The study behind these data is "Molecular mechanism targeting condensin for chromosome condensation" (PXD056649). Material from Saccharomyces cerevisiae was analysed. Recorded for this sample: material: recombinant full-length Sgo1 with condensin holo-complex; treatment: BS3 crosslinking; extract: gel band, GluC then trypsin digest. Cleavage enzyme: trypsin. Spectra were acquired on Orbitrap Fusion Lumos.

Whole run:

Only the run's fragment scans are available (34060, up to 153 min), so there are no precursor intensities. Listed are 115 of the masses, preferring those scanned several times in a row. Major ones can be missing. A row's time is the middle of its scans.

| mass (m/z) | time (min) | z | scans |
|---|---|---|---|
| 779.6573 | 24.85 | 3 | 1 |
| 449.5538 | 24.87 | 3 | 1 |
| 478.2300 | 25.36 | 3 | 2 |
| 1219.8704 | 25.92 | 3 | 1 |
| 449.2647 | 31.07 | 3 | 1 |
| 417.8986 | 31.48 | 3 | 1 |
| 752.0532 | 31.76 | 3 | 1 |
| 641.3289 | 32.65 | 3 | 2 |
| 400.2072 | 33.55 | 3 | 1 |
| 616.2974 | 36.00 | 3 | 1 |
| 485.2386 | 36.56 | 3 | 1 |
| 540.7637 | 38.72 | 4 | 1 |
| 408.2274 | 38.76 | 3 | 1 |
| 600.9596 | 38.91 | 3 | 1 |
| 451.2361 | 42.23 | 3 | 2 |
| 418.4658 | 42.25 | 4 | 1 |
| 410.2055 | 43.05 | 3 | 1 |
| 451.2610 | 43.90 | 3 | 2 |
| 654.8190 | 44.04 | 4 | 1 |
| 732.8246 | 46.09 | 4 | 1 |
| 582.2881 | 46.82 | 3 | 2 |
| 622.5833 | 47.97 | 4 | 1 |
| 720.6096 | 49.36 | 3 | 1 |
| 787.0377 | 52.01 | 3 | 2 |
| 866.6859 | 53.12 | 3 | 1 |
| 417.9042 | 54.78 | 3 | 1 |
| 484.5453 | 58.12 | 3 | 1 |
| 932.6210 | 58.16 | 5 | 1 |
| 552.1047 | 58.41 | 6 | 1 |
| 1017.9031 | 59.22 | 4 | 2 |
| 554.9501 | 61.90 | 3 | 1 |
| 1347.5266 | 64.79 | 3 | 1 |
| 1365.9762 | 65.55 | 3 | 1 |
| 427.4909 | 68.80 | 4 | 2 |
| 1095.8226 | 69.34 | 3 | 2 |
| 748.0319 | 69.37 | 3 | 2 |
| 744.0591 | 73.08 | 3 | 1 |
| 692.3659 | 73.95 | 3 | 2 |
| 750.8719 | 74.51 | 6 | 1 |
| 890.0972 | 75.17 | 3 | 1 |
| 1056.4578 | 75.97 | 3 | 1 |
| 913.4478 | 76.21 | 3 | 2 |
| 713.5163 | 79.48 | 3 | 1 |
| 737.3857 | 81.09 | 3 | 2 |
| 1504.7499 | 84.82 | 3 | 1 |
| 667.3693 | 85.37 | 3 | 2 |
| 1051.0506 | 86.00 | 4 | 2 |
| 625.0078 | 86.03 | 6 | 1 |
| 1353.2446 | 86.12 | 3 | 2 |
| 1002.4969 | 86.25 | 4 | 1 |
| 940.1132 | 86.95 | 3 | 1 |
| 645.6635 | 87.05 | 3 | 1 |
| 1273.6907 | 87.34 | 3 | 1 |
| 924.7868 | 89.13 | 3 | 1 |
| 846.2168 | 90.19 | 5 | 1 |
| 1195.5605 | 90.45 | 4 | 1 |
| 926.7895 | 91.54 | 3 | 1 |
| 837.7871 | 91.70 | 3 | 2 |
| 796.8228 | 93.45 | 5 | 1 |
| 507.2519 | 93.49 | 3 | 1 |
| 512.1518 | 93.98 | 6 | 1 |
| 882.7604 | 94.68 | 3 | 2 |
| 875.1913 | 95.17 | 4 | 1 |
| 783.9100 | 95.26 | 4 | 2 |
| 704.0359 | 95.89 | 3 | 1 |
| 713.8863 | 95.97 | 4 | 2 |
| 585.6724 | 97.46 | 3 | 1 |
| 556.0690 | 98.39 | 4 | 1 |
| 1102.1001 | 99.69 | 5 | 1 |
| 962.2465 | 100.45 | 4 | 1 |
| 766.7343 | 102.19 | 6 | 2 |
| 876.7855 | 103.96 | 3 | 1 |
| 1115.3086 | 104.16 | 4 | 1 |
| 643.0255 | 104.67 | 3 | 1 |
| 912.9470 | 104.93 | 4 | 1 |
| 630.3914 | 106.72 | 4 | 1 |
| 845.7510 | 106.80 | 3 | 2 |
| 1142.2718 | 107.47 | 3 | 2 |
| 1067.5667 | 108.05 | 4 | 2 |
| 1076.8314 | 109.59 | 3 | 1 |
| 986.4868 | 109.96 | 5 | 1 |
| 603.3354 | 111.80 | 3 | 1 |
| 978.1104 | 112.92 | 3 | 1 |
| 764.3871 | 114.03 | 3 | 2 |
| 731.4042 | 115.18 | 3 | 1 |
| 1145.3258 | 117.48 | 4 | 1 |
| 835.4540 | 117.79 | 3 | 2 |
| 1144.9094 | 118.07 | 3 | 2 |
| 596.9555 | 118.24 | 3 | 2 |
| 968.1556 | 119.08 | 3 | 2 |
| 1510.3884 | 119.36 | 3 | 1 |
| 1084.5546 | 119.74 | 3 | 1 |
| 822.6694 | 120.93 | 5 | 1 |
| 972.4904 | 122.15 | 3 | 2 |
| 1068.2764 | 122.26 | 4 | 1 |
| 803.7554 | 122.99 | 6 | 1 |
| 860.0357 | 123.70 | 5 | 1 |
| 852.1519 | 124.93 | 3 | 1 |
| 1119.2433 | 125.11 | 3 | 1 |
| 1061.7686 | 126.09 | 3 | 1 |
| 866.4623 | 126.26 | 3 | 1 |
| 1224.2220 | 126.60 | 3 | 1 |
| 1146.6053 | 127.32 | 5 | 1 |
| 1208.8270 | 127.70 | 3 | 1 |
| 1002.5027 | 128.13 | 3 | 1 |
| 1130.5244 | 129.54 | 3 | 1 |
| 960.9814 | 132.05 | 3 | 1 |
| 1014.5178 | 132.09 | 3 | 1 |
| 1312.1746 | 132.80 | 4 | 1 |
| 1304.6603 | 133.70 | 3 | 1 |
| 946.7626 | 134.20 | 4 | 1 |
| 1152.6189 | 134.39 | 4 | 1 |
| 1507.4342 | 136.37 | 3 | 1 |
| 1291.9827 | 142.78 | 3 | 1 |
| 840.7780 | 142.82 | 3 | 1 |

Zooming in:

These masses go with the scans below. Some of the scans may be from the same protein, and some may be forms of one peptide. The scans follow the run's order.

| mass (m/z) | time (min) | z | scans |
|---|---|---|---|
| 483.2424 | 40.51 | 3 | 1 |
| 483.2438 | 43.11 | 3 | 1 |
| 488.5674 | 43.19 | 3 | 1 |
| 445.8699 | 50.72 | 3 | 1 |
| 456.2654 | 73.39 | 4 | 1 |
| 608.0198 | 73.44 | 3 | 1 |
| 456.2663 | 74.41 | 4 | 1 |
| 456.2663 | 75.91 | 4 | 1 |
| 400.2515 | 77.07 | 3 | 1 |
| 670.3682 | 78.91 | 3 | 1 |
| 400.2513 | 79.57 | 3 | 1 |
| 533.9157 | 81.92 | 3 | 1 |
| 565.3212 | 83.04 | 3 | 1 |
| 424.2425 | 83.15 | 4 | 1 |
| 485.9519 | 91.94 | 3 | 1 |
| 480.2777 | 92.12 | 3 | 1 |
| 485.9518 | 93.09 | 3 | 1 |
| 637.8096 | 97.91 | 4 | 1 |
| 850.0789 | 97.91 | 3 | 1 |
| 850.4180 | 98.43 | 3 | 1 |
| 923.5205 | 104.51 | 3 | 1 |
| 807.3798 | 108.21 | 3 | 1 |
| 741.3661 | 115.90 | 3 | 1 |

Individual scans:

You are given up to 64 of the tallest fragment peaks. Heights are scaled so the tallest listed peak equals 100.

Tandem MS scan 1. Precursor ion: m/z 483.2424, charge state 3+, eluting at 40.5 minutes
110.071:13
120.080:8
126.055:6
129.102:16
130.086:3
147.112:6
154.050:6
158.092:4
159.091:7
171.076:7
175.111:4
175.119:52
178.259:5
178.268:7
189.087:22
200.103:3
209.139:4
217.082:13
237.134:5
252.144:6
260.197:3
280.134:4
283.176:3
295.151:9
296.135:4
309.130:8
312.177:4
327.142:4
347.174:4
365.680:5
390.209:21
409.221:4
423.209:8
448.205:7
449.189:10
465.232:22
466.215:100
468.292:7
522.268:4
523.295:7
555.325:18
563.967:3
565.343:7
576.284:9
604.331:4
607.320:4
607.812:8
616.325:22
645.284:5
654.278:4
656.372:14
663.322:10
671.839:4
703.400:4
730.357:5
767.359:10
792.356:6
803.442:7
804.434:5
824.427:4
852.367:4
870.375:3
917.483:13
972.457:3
Peptide: SQ(deam)GEKNFTSAHLK
Estimated confidence: 98%
From: Structural maintenance of chromosomes protein 4 (SMC4, Q12267)
Peak annotations: y1 147.112, y2 260.197, y4 468.292, y5 555.325, y6 656.372, y7 803.442, y8 917.483, y9++ 523.295, y11++ 616.325, b2 217.082, b6 645.284, b7 792.356, y1-H2O 129.102, y1-NH3 130.086, y11-H2O++ 607.320, y11-NH3++ 607.812, y12-H2O++ 671.839, a2 189.087, internal SAH 296.135, internal SAHL 409.221, immonium H 110.071, immonium F 120.080

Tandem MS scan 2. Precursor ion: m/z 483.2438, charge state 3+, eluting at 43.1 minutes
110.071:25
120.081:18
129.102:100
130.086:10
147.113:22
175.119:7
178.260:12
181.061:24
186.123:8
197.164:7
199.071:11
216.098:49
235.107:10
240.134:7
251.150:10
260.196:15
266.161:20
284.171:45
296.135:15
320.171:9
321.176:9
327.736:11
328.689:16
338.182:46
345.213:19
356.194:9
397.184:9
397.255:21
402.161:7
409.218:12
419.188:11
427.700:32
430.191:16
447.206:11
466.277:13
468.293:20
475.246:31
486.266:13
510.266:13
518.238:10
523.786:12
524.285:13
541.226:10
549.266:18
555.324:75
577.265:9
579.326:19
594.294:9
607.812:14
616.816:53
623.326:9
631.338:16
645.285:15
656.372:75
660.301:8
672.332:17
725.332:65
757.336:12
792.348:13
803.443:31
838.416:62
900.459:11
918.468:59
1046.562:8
Same precursor as scan 1, but 3 min later. A modification may sit on another residue here, which would move the fragments between the two sites. The peaks in common include scan 1's b6, b7, y1, y2, y4, y5, y6 and y7.
Peptide: SQGEKN(deam)FTSAHLK
Estimated confidence: 99%
From: Structural maintenance of chromosomes protein 4 (SMC4, Q12267)
Peak annotations: y1 147.113, y2 260.196, y3 397.255, y4 468.293, y5 555.324, y6 656.372, y6++ 328.689, y7 803.443, y8 918.468, y9 1046.562, y9++ 523.786, y11++ 616.816, b2 216.098, b4 402.161, b6 645.285, b7 792.348, b8++ 447.206, y1-H2O 129.102, y1-NH3 130.086, y8-H2O 900.459, y11-H2O++ 607.812, y12-NH3++ 672.332, b2-NH3 199.071, internal HL 251.150, internal SAH 296.135, internal TSAH 397.184, internal SAHL 409.218, internal GEKN(deam) 430.191, immonium H 110.071, immonium F 120.081, y9++ isotope 524.285

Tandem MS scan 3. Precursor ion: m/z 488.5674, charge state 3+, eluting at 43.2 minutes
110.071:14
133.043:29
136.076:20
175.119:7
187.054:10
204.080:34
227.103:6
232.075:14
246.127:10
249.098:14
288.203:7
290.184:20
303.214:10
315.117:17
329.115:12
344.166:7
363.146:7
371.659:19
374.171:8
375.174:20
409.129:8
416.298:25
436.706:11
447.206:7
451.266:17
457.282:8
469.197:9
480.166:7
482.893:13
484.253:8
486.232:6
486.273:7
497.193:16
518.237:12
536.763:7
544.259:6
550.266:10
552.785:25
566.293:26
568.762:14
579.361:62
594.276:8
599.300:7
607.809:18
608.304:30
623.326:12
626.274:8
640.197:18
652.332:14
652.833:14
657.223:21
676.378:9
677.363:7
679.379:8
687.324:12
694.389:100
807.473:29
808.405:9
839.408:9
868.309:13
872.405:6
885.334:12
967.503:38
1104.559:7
Peptide: C(cam)AQHC(cam)IDYLRK
Estimated confidence: 99%
From: Structural maintenance of chromosomes protein 4 (SMC4, Q12267)
Peak annotations: y2 303.214, y3 416.298, y4 579.361, y4++ 290.184, y5 694.389, y6 807.473, y7 967.503, y7++ 484.253, y8 1104.559, y8++ 552.785, y10++ 652.332, b2 232.075, b4 497.193, b4++ 249.098, b5 657.223, b5++ 329.115, b7 885.334, y5-H2O 676.378, y5-NH3 677.363, y9-H2O++ 607.809, y9-NH3++ 608.304, b4-NH3 480.166, b5-NH3 640.197, b7-NH3 868.309, a1 133.043, a2 204.080, a4 469.197, precursor-NH3+++ 482.893, immonium H 110.071, immonium Y 136.076, y10++ isotope 652.833

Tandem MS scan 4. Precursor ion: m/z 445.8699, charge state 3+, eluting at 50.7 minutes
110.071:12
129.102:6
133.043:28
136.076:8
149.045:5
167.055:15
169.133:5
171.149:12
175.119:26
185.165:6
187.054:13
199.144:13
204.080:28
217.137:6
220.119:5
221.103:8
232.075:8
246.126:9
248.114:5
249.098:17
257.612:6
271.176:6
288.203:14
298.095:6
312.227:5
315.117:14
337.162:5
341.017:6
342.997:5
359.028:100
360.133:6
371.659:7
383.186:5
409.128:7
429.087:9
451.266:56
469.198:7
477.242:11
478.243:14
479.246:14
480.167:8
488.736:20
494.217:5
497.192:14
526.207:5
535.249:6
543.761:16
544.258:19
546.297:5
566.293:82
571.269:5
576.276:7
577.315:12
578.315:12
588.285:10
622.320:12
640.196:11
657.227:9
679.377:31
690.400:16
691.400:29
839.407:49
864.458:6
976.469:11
Compared with scan 3, the neutral mass is about 128.09 Da lighter. The peaks in common include scan 3's b2, b4, b4++ and b5. Moved by the same mass: that scan's y2 to 175.119 (y1 here), y3 to 288.203 (y2 here), y4 to 451.266 (y3 here), y5 to 566.293 (y4 here), y6 to 679.377 (y5 here).
Peptide: C(cam)AQHC(cam)IDYLR
Estimated confidence: 99%
From: Structural maintenance of chromosomes protein 4 (SMC4, Q12267)
Peak annotations: y1 175.119, y2 288.203, y3 451.266, y4 566.293, y5 679.377, y6 839.407, y7 976.469, y7++ 488.736, y9++ 588.285, b2 232.075, b3 360.133, b4 497.192, b4++ 249.098, b5 657.227, y2-NH3 271.176, y8-H2O++ 543.761, y8-NH3++ 544.258, b4-NH3 480.167, b5-NH3 640.196, a1 133.043, a2 204.080, a4 469.198, internal HC(cam) 298.095, internal AQH 337.162, internal HC(cam)ID 526.207, immonium H 110.071, immonium Y 136.076

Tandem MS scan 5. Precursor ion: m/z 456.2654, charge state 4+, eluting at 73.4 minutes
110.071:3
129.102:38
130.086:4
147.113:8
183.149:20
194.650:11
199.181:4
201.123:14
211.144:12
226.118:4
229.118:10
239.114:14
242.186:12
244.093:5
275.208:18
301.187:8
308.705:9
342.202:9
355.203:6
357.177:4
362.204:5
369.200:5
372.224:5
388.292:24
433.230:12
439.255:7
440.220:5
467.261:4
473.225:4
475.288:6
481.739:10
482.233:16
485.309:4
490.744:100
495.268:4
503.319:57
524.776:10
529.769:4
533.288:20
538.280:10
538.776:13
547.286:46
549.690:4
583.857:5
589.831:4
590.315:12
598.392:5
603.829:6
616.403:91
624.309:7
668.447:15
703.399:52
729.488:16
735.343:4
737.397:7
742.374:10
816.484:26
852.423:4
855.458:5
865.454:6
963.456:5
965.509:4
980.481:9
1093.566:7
Peptide: THKQELQDLILDLKK
Estimated confidence: 99%
From: Structural maintenance of chromosomes protein 4 (SMC4, Q12267)
Peak annotations: y1 147.113, y2 275.208, y3 388.292, y3++ 194.650, y4 503.319, y5 616.403, y5++ 308.705, y6 729.488, b2 239.114, b4 495.268, b5 624.309, b6 737.397, b6++ 369.200, b7 865.454, b7++ 433.230, b8 980.481, b8++ 490.744, b9 1093.566, b9++ 547.286, b10++ 603.829, y1-H2O 129.102, y1-NH3 130.086, y4-H2O 485.309, y5-H2O 598.392, b8-NH3 963.456, b8-H2O++ 481.739, b8-NH3++ 482.233, b9-H2O++ 538.280, b9-NH3++ 538.776, internal DL-CO 201.123, internal DL 229.118, internal LK 242.186, internal QD 244.093, internal DLI 342.202, internal LQD 357.177, immonium H 110.071

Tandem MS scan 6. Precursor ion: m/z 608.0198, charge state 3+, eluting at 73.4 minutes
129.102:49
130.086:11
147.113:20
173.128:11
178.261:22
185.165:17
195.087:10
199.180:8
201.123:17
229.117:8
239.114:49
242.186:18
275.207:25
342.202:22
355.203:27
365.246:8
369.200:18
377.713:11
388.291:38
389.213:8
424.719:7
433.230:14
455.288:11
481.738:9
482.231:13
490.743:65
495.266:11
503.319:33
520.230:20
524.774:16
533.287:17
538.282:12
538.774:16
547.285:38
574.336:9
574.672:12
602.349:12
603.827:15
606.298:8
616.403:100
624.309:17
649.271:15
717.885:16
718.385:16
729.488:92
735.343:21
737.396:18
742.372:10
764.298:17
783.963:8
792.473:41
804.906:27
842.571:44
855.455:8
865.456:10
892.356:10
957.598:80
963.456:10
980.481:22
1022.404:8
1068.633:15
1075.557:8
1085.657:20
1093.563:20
The same neutral mass as scan 5, in a different charge state and at about the same time. The peaks in common include that scan's b9++, b10++, y1, y2, y3, y4, y5 and y6.
Peptide: THKQELQDLILDLKK
Estimated confidence: 99%
From: Structural maintenance of chromosomes protein 4 (SMC4, Q12267)
Peak annotations: y1 147.113, y2 275.207, y3 388.291, y4 503.319, y5 616.403, y6 729.488, y6++ 365.246, y7 842.571, y8 957.598, y9 1085.657, y13++ 792.473, y14+++ 574.336, b2 239.114, b4 495.266, b5 624.309, b6 737.396, b6++ 369.200, b7 865.456, b7++ 433.230, b8 980.481, b8++ 490.743, b9 1093.563, b9++ 547.285, b10++ 603.827, b12++ 717.885, y1-H2O 129.102, y1-NH3 130.086, y9-NH3 1068.633, y13-NH3++ 783.963, b5-H2O 606.298, b7-NH3++ 424.719, b8-NH3 963.456, b8-H2O++ 481.738, b8-NH3++ 482.231, b9-H2O 1075.557, b9-H2O++ 538.282, b9-NH3++ 538.774, precursor-NH3+++ 602.349, internal DL-CO 201.123, internal DL 229.117, internal LK 242.186, internal DLI 342.202, internal DLIL 455.288, y14+++ isotope 574.672, b12++ isotope 718.385

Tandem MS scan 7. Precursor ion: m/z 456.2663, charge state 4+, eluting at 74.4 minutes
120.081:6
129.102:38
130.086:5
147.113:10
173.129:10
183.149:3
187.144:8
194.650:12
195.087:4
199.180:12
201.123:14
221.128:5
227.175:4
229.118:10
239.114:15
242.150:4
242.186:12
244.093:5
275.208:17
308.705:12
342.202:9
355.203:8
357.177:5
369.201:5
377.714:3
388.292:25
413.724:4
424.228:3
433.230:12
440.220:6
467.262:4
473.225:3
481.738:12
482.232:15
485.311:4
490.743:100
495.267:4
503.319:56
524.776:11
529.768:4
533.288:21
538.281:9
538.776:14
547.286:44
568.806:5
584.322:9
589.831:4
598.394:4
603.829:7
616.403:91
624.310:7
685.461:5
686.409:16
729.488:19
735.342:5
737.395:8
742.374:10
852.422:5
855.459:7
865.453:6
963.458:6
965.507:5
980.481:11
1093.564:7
Same neutral mass as scan 6, in a different charge state. Shared peaks include that scan's b9++, b10++, y1, y2, y3, y4, y5 and y6.
Peptide: THKQELQDLILDLKK
Estimated confidence: 99%
From: Structural maintenance of chromosomes protein 4 (SMC4, Q12267)
Peak annotations: y1 147.113, y2 275.208, y3 388.292, y3++ 194.650, y4 503.319, y5 616.403, y5++ 308.705, y6 729.488, b2 239.114, b4 495.267, b5 624.310, b6 737.395, b6++ 369.201, b7 865.453, b7++ 433.230, b8 980.481, b8++ 490.743, b9 1093.564, b9++ 547.286, b10++ 603.829, y1-H2O 129.102, y1-NH3 130.086, y4-H2O 485.311, y5-H2O 598.394, b7-H2O++ 424.228, b8-NH3 963.458, b8-H2O++ 481.738, b8-NH3++ 482.232, b9-H2O++ 538.281, b9-NH3++ 538.776, internal LI-CO 199.180, internal DL-CO 201.123, internal LI 227.175, internal DL 229.118, internal LQ 242.150, internal LK 242.186, internal QD 244.093, internal DLI 342.202, internal LQD 357.177

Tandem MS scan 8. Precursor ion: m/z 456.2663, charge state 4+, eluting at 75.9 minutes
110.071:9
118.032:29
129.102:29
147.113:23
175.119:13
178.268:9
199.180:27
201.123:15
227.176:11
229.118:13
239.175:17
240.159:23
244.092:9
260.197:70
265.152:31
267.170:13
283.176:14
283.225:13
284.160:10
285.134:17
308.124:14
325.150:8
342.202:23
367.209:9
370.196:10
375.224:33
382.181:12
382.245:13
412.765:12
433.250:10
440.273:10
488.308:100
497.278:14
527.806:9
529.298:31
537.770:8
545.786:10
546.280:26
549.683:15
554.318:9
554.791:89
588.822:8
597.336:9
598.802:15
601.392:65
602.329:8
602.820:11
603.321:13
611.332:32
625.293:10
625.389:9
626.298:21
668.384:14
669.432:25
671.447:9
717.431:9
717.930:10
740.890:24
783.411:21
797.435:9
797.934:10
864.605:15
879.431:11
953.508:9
Peptide: KTHKQELQDLILDLK
Estimated confidence: 99%
From: Structural maintenance of chromosomes protein 4 (SMC4, Q12267)
Peak annotations: y1 147.113, y2 260.197, y3 375.224, y4 488.308, y5 601.392, b3 367.209, b7++ 433.250, b8++ 497.278, b9++ 554.791, b9+++ 370.196, b10++ 611.332, y1-H2O 129.102, b9-H2O++ 545.786, b9-NH3++ 546.280, b10-H2O++ 602.329, b10-NH3++ 602.820, internal LI-CO 199.180, internal DL-CO 201.123, internal LI 227.176, internal DL 229.118, internal QD 244.092, internal DLI 342.202, immonium H 110.071, b10-NH3++ isotope 603.321

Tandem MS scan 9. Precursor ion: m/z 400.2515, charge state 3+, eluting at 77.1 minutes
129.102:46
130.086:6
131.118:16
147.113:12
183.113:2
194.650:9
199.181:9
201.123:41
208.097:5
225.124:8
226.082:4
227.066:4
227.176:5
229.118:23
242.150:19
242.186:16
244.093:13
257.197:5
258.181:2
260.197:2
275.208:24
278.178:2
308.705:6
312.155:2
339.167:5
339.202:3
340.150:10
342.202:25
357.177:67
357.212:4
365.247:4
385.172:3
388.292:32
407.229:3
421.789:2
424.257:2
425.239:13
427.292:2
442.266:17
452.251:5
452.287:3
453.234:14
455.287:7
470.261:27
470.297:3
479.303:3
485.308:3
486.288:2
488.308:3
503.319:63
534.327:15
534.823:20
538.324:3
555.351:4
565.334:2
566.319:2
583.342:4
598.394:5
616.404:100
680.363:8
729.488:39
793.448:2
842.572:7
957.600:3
Against scan 5, this peptide measures about 623.30 Da lighter. Recurring here: scan 5's y1, y2, y3, y3++, y4, y5, y5++ and y6. Shifted by that mass: that scan's b7 to 242.150 (b2 here), b8 to 357.177 (b3 here), b9 to 470.261 (b4 here).
Peptide: LQDLILDLKK
Estimated confidence: 85%
Lower-ranked matches: QLDLILDLKK, probability 15%
The peaks leave doubt about the order of one residue pair.
From: Structural maintenance of chromosomes protein 4 (SMC4, Q12267)
Peak annotations (top candidate): y1 147.113, y2 275.208, y3 388.292, y3++ 194.650, y4 503.319, y5 616.404, y5++ 308.705, y6 729.488, y6++ 365.247, y7 842.572, y7++ 421.789, y8 957.600, y8++ 479.303, b2 242.150, b3 357.177, b4 470.261, b5 583.342, y1-H2O 129.102, y1-NH3 130.086, y2-H2O 257.197, y2-NH3 258.181, y4-H2O 485.308, y4-NH3 486.288, y5-H2O 598.394, y8-H2O++ 470.297, y9-H2O++ 534.327, y9-NH3++ 534.823, b2-NH3 225.124, b3-H2O 339.167, b3-NH3 340.150, b4-H2O 452.251, b4-NH3 453.234, b5-H2O 565.334, b5-NH3 566.319, b7-H2O 793.448, a4 442.266, a5 555.351, internal LI-CO 199.181, internal DL-CO 201.123, internal LI 227.176, internal DL 229.118, internal LK 242.186, internal QD 244.093, internal DLI 342.202, internal DLK 357.212, internal DLIL 455.287

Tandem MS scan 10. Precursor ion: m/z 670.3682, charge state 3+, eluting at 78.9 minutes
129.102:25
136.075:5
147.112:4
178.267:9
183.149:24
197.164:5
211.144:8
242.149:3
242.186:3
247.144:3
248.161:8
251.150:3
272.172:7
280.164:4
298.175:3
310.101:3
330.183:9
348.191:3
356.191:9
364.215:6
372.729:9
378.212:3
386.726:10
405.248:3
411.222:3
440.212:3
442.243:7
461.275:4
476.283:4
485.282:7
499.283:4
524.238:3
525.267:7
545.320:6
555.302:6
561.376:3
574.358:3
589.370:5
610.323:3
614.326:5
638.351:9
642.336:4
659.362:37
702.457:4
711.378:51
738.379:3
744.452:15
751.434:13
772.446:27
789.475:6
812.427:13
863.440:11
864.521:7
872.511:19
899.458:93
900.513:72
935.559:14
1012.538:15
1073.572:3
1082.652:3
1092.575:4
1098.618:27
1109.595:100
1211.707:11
Peptide: LRQFNLQPISTPENVPR
Estimated confidence: 99%
From: Structural maintenance of chromosomes protein 4 (SMC4, Q12267)
Peak annotations: y2 272.172, y4 485.282, y5 614.326, y6 711.378, y6++ 356.191, y7 812.427, y8 899.458, y9 1012.538, y10 1109.595, y10++ 555.302, b4 545.320, b5 659.362, b5++ 330.183, b6 772.446, b6++ 386.726, b7 900.513, b8++ 499.283, y10-NH3 1092.575, y11-H2O++ 610.323, b5-NH3 642.336, b6-NH3++ 378.212, b7-NH3++ 442.243, a6 744.452, a7 872.511, internal PI-CO 183.149, internal PI 211.144, internal LQ 242.149, internal PIS-H2O 280.164, internal PIS 298.175, internal PENV 440.212

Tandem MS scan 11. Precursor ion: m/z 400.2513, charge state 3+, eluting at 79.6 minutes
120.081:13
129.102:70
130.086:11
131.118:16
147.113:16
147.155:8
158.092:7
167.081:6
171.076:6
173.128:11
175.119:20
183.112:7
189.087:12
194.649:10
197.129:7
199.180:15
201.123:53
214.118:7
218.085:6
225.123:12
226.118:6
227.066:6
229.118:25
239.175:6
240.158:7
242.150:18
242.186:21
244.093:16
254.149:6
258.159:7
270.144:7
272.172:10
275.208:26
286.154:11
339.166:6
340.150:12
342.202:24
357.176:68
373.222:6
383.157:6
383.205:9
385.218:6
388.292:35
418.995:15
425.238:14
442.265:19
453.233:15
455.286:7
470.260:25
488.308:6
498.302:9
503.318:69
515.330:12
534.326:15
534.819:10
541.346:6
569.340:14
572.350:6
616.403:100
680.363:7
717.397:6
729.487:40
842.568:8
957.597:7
The same precursor as scan 9, but 2 min later. Recurring here: that scan's y2, y3, y3++, y4, y5, y6, y7 and y8.
Peptide: LQDLILDLKK
Estimated confidence: 99%
From: Structural maintenance of chromosomes protein 4 (SMC4, Q12267)
Peak annotations: y1 147.113, y2 275.208, y3 388.292, y3++ 194.649, y4 503.318, y5 616.403, y6 729.487, y7 842.568, y8 957.597, b2 242.150, b3 357.176, b4 470.260, y1-H2O 129.102, y1-NH3 130.086, y9-H2O++ 534.326, y9-NH3++ 534.819, b2-NH3 225.123, b3-H2O 339.166, b3-NH3 340.150, b4-NH3 453.233, a4 442.265, internal DL-CO 201.123, internal DL 229.118, internal LK 242.186, internal QD 244.093, internal DLI 342.202, internal DLIL 455.286

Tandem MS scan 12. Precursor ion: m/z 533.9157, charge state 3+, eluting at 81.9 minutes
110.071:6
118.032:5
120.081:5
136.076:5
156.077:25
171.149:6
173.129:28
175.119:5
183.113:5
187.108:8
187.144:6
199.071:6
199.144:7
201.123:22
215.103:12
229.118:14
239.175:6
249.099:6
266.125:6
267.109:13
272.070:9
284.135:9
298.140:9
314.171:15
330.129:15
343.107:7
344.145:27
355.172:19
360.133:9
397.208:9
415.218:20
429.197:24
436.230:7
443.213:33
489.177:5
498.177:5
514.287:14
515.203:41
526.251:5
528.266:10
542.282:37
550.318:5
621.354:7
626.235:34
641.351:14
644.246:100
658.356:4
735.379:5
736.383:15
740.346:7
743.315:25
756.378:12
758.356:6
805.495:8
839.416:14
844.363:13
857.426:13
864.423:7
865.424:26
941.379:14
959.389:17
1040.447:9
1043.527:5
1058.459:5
Peptide: LDDVVVDTVEC(cam)AQH
Estimated confidence: 99%
From: Structural maintenance of chromosomes protein 4 (SMC4, Q12267)
Peak annotations: y1 156.077, y2 284.135, y3 355.172, y4 515.203, y5 644.246, y6 743.315, y7 844.363, y8 959.389, y9 1058.459, b2 229.118, b3 344.145, b4 443.213, b5 542.282, b6 641.351, b7 756.378, b8 857.426, y2-H2O 266.125, y2-NH3 267.109, y4-NH3 498.177, y5-H2O 626.235, y8-H2O 941.379, y9-H2O 1040.447, b8-H2O 839.416, a2 201.123, a4 415.218, a5 514.287, internal VV-CO 171.149, internal DV-CO 187.108, internal VV 199.144, internal DV 215.103, internal DVV 314.171, internal DDV 330.129, internal C(cam)AQ 360.133, internal DDVV 429.197, internal EC(cam)AQ 489.177, immonium H 110.071

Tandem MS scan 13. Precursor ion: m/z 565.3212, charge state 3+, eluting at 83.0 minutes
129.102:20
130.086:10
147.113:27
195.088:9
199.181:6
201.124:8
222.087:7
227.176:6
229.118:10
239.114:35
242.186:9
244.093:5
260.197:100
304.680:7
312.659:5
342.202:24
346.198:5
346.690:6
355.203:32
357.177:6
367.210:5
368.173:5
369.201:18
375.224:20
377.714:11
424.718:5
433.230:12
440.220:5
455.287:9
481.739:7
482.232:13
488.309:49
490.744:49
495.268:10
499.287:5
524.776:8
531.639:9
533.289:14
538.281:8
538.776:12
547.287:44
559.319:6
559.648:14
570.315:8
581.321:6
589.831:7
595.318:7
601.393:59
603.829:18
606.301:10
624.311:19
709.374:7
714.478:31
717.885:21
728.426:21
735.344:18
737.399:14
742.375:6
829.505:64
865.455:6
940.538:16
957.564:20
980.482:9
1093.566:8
Compared with scan 5, the neutral mass is about 128.09 Da lighter. Shared peaks include scan 5's b7, b7++, b8, b8++, b9, b9++, b10++ and y1. Shifted by that mass: scan 5's y3 to 260.197 (y2 here), y4 to 375.224 (y3 here), y5 to 488.309 (y4 here), y6 to 601.393 (y5 here).
Peptide: THKQELQDLILDLK
Estimated confidence: 99%
From: Structural maintenance of chromosomes protein 4 (SMC4, Q12267)
Peak annotations: y1 147.113, y2 260.197, y3 375.224, y4 488.309, y5 601.393, y6 714.478, y7 829.505, y8 957.564, y12++ 728.426, y13+++ 531.639, b2 239.114, b3 367.210, b4 495.268, b5 624.311, b5++ 312.659, b6 737.399, b6++ 369.201, b7 865.455, b7++ 433.230, b8 980.482, b8++ 490.744, b9 1093.566, b9++ 547.287, b10++ 603.829, b12++ 717.885, y1-H2O 129.102, y1-NH3 130.086, y2-H2O 242.186, y8-NH3 940.538, b5-H2O 606.301, b7-NH3++ 424.718, b8-H2O++ 481.739, b8-NH3++ 482.232, b9-H2O++ 538.281, b9-NH3++ 538.776, b10-NH3++ 595.318, b12-NH3++ 709.374, precursor-H2O+++ 559.319, precursor-NH3+++ 559.648, internal LI-CO 199.181, internal DL-CO 201.124, internal LI 227.176, internal DL 229.118, internal QD 244.093, internal DLI 342.202, internal LQD 357.177, internal DLIL 455.287, internal KQEL 499.287

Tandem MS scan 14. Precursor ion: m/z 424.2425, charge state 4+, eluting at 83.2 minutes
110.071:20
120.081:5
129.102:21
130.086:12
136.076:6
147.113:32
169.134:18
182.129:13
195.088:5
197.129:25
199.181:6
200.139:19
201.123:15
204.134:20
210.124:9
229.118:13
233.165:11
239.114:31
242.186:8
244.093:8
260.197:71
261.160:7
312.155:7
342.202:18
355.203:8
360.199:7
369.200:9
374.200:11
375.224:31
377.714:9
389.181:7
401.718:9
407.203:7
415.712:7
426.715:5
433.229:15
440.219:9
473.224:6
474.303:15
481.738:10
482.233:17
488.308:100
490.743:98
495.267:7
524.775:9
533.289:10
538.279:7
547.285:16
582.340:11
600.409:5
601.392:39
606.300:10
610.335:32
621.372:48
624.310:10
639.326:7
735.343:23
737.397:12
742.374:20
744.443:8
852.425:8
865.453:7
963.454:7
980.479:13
Same neutral mass as scan 13, at another charge and at about the same time. The peaks in common include that scan's b8, b8++, b9++, y1, y2, y3, y4 and y5.
Peptide: THKQELQDLILDLK
Estimated confidence: 99%
From: Structural maintenance of chromosomes protein 4 (SMC4, Q12267)
Peak annotations: y1 147.113, y2 260.197, y3 375.224, y4 488.308, y5 601.392, b2 239.114, b4 495.267, b5 624.310, b6 737.397, b6++ 369.200, b7 865.453, b7++ 433.229, b8 980.479, b8++ 490.743, b9++ 547.285, y1-H2O 129.102, y1-NH3 130.086, y2-H2O 242.186, b5-H2O 606.300, b6-H2O++ 360.199, b8-NH3 963.454, b8-H2O++ 481.738, b8-NH3++ 482.233, b9-H2O++ 538.279, internal DL-CO 201.123, internal DL 229.118, internal QD 244.093, internal DLI 342.202, immonium H 110.071

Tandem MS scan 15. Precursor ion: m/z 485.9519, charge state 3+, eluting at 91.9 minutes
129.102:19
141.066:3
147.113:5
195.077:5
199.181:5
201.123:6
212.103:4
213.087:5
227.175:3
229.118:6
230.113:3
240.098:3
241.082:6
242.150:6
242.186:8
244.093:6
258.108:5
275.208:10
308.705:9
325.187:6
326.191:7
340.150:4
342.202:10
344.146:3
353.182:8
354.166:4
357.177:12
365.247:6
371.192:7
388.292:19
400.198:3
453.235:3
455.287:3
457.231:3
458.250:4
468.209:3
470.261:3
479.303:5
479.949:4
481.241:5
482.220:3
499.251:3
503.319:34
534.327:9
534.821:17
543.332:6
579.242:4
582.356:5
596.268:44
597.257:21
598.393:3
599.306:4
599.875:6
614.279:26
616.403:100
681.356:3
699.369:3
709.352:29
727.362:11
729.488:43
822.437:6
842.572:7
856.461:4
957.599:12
Relative to scan 9, this peptide measures about 257.10 Da heavier. Recurring here: that scan's y4, y5, y5++, y6, y6++, y7, y8 and y8++. Moved by the same mass: scan 9's b2 to 499.251 (b4 here), b3 to 614.279 (b5 here), b4 to 727.362 (b6 here).
Peptide: QELQDLILDLKK
Estimated confidence: 99%
From: Structural maintenance of chromosomes protein 4 (SMC4, Q12267)
Peak annotations: y1 147.113, y2 275.208, y3 388.292, y4 503.319, y5 616.403, y5++ 308.705, y6 729.488, y6++ 365.247, y7 842.572, y8 957.599, y8++ 479.303, y9++ 543.332, y10++ 599.875, b2 258.108, b3 371.192, b4 499.251, b5 614.279, b6 727.362, y1-H2O 129.102, y5-H2O 598.393, y9-H2O++ 534.327, y9-NH3++ 534.821, b2-H2O 240.098, b2-NH3 241.082, b3-H2O 353.182, b3-NH3 354.166, b4-H2O 481.241, b4-NH3 482.220, b5-H2O 596.268, b5-NH3 597.257, b6-H2O 709.352, b7-H2O 822.437, a2 230.113, a6 699.369, precursor-H2O+++ 479.949, internal LI-CO 199.181, internal DL-CO 201.123, internal LI 227.175, internal DL 229.118, internal LQ 242.150, internal LK 242.186, internal QD 244.093, internal DLI 342.202, internal LQD 357.177, internal DLIL 455.287, internal LQDL 470.261

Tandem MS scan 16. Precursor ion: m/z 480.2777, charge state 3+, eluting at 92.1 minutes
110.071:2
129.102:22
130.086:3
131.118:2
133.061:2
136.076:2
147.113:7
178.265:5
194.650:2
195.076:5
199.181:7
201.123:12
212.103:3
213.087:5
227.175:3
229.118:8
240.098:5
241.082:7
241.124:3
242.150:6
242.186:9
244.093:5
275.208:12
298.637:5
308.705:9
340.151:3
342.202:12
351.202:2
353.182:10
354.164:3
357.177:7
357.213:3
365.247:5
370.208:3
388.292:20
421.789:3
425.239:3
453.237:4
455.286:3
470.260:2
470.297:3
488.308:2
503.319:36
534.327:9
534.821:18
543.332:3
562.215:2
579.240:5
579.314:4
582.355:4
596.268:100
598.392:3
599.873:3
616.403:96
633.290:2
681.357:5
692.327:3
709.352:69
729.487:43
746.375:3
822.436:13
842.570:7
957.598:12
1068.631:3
Against scan 15, the neutral mass is about 17.02 Da lighter. Shared peaks include that scan's y5, y5++, y6, y6++, y7, y8, y9++ and y10++. Shifted by that mass: scan 15's b2 to 241.082, b3 to 354.164.
Peptide: (pyro)-QELQDLILDLKK
Estimated confidence: 99%
From: Structural maintenance of chromosomes protein 4 (SMC4, Q12267)
Peak annotations: y1 147.113, y2 275.208, y3 388.292, y3++ 194.650, y4 503.319, y5 616.403, y5++ 308.705, y6 729.487, y6++ 365.247, y7 842.570, y7++ 421.789, y8 957.598, y9++ 543.332, y10++ 599.873, b2 241.082, b3 354.164, y1-H2O 129.102, y1-NH3 130.086, y5-H2O 598.392, y8-H2O++ 470.297, y9-NH3 1068.631, y9-H2O++ 534.327, y9-NH3++ 534.821, b5-H2O 579.240, b6-H2O 692.327, a2 213.087, internal LI-CO 199.181, internal DL-CO 201.123, internal LI 227.175, internal DL 229.118, internal LQ 242.150, internal LK 242.186, internal QD 244.093, internal DLI 342.202, internal LQD 357.177, internal DLK 357.213, internal DLIL 455.286, internal LQDL 470.260

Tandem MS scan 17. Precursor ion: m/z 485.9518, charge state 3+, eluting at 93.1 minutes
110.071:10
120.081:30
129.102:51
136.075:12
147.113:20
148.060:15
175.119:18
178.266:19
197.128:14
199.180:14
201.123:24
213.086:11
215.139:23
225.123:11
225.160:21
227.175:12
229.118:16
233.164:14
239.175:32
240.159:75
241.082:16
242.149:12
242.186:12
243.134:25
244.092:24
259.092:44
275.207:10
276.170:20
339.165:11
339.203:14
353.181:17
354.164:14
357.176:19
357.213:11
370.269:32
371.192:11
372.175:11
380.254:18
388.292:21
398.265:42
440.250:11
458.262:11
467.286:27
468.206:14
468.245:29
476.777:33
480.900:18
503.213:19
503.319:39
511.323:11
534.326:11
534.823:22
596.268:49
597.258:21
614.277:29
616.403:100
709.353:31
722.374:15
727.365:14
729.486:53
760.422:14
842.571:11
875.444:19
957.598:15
The same precursor as scan 15. Recurring here: that scan's y1, y2, y3, y4, y5, y6, y7 and y8.
Peptide: QELQDLILDLKK
Estimated confidence: 98%
From: Structural maintenance of chromosomes protein 4 (SMC4, Q12267)
Peak annotations: y1 147.113, y2 275.207, y3 388.292, y4 503.319, y5 616.403, y6 729.486, y7 842.571, y8 957.598, b3 371.192, b5 614.277, b6 727.365, y1-H2O 129.102, y9-H2O++ 534.326, y9-NH3++ 534.823, b2-NH3 241.082, b3-H2O 353.181, b3-NH3 354.164, b5-H2O 596.268, b6-H2O 709.353, internal LQD 357.176, internal DLK 357.213

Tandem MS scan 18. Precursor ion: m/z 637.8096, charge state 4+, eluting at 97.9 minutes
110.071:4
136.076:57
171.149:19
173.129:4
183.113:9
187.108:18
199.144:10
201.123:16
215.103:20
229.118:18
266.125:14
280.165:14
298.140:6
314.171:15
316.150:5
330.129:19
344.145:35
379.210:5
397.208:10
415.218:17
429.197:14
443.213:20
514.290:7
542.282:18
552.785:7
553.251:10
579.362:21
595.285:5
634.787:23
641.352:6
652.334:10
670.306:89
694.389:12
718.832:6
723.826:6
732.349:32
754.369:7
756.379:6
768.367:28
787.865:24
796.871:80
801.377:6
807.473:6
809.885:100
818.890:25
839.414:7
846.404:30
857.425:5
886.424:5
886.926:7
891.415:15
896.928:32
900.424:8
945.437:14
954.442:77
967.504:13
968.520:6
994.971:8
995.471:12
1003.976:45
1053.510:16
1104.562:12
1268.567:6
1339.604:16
Compared with scan 12, this peptide measures about 948.48 Da heavier. Recurring here: scan 12's b2, b3, b4, b5, b6, b7 and b8. Moved by the same mass: that scan's y1 to 1104.562 (y8 here).
Peptide: LDDVVVDTVEC(cam)AQHC(cam)IDYLRK
Estimated confidence: 99%
From: Structural maintenance of chromosomes protein 4 (SMC4, Q12267)
Peak annotations: y4 579.362, y5 694.389, y6 807.473, y7 967.504, y8 1104.562, y8++ 552.785, y10++ 652.334, y11++ 732.349, y12++ 796.871, y13++ 846.404, y14++ 896.928, y15++ 954.442, y16++ 1003.976, y17++ 1053.510, b2 229.118, b3 344.145, b4 443.213, b5 542.282, b6 641.352, b7 756.379, b8 857.425, b20+++ 801.377, y12-H2O++ 787.865, y15-H2O++ 945.437, y16-H2O++ 994.971, y16-NH3++ 995.471, b8-H2O 839.414, a2 201.123, a3 316.150, a4 415.218, a5 514.290, internal VV-CO 171.149, internal DV-CO 187.108, internal VV 199.144, internal DV 215.103, internal QH 266.125, internal DVV 314.171, internal DDV 330.129, internal DDVV 429.197, immonium H 110.071, immonium Y 136.076

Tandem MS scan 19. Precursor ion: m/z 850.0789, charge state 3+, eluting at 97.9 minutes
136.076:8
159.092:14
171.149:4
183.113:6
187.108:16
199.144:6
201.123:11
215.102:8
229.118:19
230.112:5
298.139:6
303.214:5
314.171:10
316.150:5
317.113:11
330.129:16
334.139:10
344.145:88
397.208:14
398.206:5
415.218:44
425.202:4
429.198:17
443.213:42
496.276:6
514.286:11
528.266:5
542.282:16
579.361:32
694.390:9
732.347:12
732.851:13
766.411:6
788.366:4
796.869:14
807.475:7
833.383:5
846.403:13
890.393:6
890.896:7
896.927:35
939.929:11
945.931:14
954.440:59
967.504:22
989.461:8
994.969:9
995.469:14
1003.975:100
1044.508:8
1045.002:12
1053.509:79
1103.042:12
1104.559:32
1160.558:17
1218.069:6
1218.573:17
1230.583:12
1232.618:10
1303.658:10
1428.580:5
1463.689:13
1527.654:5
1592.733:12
The same neutral mass as scan 18, in a different charge state and at about the same time. Recurring here: scan 18's y8, y11++, y12++, y13++, y14++, y15++, y16++ and y17++.
Peptide: LDDVVVDTVEC(cam)AQHC(cam)IDYLRK
Estimated confidence: 99%
From: Structural maintenance of chromosomes protein 4 (SMC4, Q12267)
Peak annotations: y2 303.214, y4 579.361, y5 694.390, y6 807.475, y7 967.504, y8 1104.559, y9 1232.618, y10 1303.658, y11 1463.689, y11++ 732.347, y12 1592.733, y12++ 796.869, y13++ 846.403, y14++ 896.927, y15++ 954.440, y16++ 1003.975, y17++ 1053.509, y18++ 1103.042, y19++ 1160.558, y20++ 1218.069, b2 229.118, b3 344.145, b4 443.213, b5 542.282, y15-NH3++ 945.931, y16-H2O++ 994.969, y16-NH3++ 995.469, y17-H2O++ 1044.508, y17-NH3++ 1045.002, b4-H2O 425.202, a2 201.123, a3 316.150, a4 415.218, a5 514.286, internal VV-CO 171.149, internal DV-CO 187.108, internal VV 199.144, internal DV 215.102, internal DVV 314.171, internal DDV 330.129, internal DDVV 429.198, immonium Y 136.076, y11++ isotope 732.851, y20++ isotope 1218.573

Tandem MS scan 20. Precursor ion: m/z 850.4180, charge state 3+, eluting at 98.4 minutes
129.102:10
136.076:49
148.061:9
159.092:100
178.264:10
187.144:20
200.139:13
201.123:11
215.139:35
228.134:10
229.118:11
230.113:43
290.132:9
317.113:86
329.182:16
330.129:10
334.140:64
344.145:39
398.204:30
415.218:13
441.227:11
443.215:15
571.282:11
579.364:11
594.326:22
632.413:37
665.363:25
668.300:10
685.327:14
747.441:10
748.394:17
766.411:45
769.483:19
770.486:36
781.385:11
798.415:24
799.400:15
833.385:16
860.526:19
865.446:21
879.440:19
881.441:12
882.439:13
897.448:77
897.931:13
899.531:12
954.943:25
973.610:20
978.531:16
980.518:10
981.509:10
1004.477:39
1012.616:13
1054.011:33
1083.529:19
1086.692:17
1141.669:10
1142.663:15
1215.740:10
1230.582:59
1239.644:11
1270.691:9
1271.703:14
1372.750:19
Peptide: LDDVVVDTVEC(cam)AQ(deam)HC(cam)IDYLRK
Estimated confidence: 40%
From: Structural maintenance of chromosomes protein 4 (SMC4, Q12267), if the peptide is right
Peak annotations: y4 579.364, y15++ 954.943, y16++ 1004.477, y17++ 1054.011, b2 229.118, b3 344.145, b4 443.215, y1-H2O 129.102, y3-NH3++ 200.139, a2 201.123, a4 415.218, immonium Y 136.076

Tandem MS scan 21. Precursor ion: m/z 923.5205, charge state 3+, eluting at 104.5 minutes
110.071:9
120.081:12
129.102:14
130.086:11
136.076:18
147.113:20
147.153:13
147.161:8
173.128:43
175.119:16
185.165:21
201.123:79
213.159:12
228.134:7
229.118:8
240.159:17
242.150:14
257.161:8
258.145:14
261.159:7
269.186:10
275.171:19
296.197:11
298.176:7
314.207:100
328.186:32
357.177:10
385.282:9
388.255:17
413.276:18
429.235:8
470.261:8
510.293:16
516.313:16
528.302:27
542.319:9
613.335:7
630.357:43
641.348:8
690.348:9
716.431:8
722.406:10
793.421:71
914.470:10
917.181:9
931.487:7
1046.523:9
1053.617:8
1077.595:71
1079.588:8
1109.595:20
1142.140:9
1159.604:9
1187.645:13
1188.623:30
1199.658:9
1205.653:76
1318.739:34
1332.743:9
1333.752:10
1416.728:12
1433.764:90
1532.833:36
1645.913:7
Peptide: FILLDRLRQFNLQPISTPENVPR selected as M+2
Estimated confidence: 40%
From: Structural maintenance of chromosomes protein 4 (SMC4, Q12267), if the peptide is right
Peak annotations: y1 175.119, y10 1109.595, b2 261.159, y12-H2O 1332.743, y20-NH3++ 1188.623, precursor-NH3+++ 917.181, immonium F 120.081, y12-H2O isotope 1333.752

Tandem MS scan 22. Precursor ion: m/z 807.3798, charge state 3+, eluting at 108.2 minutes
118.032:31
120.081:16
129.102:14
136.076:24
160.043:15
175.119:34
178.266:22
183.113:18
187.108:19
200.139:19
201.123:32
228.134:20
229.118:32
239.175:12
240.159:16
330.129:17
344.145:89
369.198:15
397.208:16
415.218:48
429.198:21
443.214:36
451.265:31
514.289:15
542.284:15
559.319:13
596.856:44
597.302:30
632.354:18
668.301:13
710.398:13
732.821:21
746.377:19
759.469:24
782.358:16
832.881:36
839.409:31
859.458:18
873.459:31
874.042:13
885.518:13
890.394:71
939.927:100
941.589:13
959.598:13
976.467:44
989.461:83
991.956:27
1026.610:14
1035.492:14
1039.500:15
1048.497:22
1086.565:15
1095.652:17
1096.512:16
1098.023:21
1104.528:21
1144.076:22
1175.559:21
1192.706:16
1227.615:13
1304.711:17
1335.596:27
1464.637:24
Against scan 18, the neutral mass is about 128.09 Da lighter. The peaks in common include scan 18's b2, b3, b4 and b5. Moved by the same mass, divided by the ion's charge: that scan's y4 to 451.265 (y3 here), y7 to 839.409 (y6 here), y8 to 976.467 (y7 here), y11++ to 668.301 (y10++ here), y12++ to 732.821 (y11++ here).
Peptide: LDDVVVDTVEC(cam)AQHC(cam)IDYLR
Estimated confidence: 99%
From: Structural maintenance of chromosomes protein 4 (SMC4, Q12267)
Peak annotations: y1 175.119, y3 451.265, y6 839.409, y7 976.467, y8 1104.528, y9 1175.559, y10 1335.596, y10++ 668.301, y11 1464.637, y11++ 732.821, y12++ 782.358, y13++ 832.881, y14++ 890.394, y15++ 939.927, y16++ 989.461, y18++ 1096.512, b2 229.118, b3 344.145, b4 443.214, b5 542.284, a2 201.123, a4 415.218, a5 514.289, internal DDV 330.129, internal DDVV 429.198, immonium Y 136.076

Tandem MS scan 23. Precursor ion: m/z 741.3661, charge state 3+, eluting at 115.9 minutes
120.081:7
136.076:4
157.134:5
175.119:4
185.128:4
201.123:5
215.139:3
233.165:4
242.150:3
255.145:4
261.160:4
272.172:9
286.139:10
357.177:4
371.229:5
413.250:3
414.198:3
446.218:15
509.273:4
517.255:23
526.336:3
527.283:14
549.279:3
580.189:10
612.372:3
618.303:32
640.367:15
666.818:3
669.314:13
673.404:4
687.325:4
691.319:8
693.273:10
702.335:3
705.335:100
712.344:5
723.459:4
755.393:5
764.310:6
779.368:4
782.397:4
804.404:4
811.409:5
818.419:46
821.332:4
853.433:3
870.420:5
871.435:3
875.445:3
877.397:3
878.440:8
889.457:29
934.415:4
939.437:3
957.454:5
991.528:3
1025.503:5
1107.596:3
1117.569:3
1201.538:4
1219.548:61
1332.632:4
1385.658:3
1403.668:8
Peptide: LGDLGVIDDSFDVAISTAC(cam)PR selected as M+1
Estimated confidence: 75%
From: Structural maintenance of chromosomes protein 4 (SMC4, Q12267), if the peptide is right
Peak annotations: y1 175.119, y2 272.172, y6 691.319, y7 804.404, y8 875.445, b3 286.139, y2-NH3 255.145, immonium F 120.081

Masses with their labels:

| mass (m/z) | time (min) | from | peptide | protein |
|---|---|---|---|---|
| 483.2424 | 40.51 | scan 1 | SQ(deam)GEKNFTSAHLK | SMC4 |
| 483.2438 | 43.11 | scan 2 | SQGEKN(deam)FTSAHLK | SMC4 |
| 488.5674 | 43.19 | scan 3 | C(cam)AQHC(cam)IDYLRK | SMC4 |
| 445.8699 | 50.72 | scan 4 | C(cam)AQHC(cam)IDYLR | SMC4 |
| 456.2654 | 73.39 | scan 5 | THKQELQDLILDLKK | SMC4 |
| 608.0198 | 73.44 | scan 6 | THKQELQDLILDLKK | SMC4 |
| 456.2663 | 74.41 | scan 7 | THKQELQDLILDLKK | SMC4 |
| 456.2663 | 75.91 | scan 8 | KTHKQELQDLILDLK | SMC4 |
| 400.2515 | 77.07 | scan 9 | LQDLILDLKK | SMC4 |
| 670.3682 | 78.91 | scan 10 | LRQFNLQPISTPENVPR | SMC4 |
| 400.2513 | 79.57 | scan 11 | LQDLILDLKK | SMC4 |
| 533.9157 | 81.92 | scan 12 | LDDVVVDTVEC(cam)AQH | SMC4 |
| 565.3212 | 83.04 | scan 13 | THKQELQDLILDLK | SMC4 |
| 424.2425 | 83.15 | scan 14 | THKQELQDLILDLK | SMC4 |
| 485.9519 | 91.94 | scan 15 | QELQDLILDLKK | SMC4 |
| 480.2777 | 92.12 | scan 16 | (pyro)-QELQDLILDLKK | SMC4 |
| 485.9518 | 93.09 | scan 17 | QELQDLILDLKK | SMC4 |
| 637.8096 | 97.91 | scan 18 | LDDVVVDTVEC(cam)AQHC(cam)IDYLRK | SMC4 |
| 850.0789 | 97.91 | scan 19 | LDDVVVDTVEC(cam)AQHC(cam)IDYLRK | SMC4 |
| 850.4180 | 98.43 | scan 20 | LDDVVVDTVEC(cam)AQ(deam)HC(cam)IDYLRK (only a guess) | SMC4, if the peptide is right |
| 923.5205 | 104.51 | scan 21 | FILLDRLRQFNLQPISTPENVPR selected as M+2 (only a guess) | SMC4, if the peptide is right |
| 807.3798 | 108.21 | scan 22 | LDDVVVDTVEC(cam)AQHC(cam)IDYLR | SMC4 |
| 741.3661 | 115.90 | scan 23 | LGDLGVIDDSFDVAISTAC(cam)PR selected as M+1 (uncertain) | SMC4, if the peptide is right |

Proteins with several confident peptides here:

- Scans 1, 2, 3, 4, 5, 6, 7, 8, 9, 10, 11, 12, 13, 14, 15, 16, 17, 18, 19 and 22: 12 peptides of Structural maintenance of chromosomes protein 4 (SMC4, Q12267). These scans cover residues 604-619, 629-641, 713-733 and 747-763 of its 1418 residues. Scans 20, 21 and 23 may belong here too.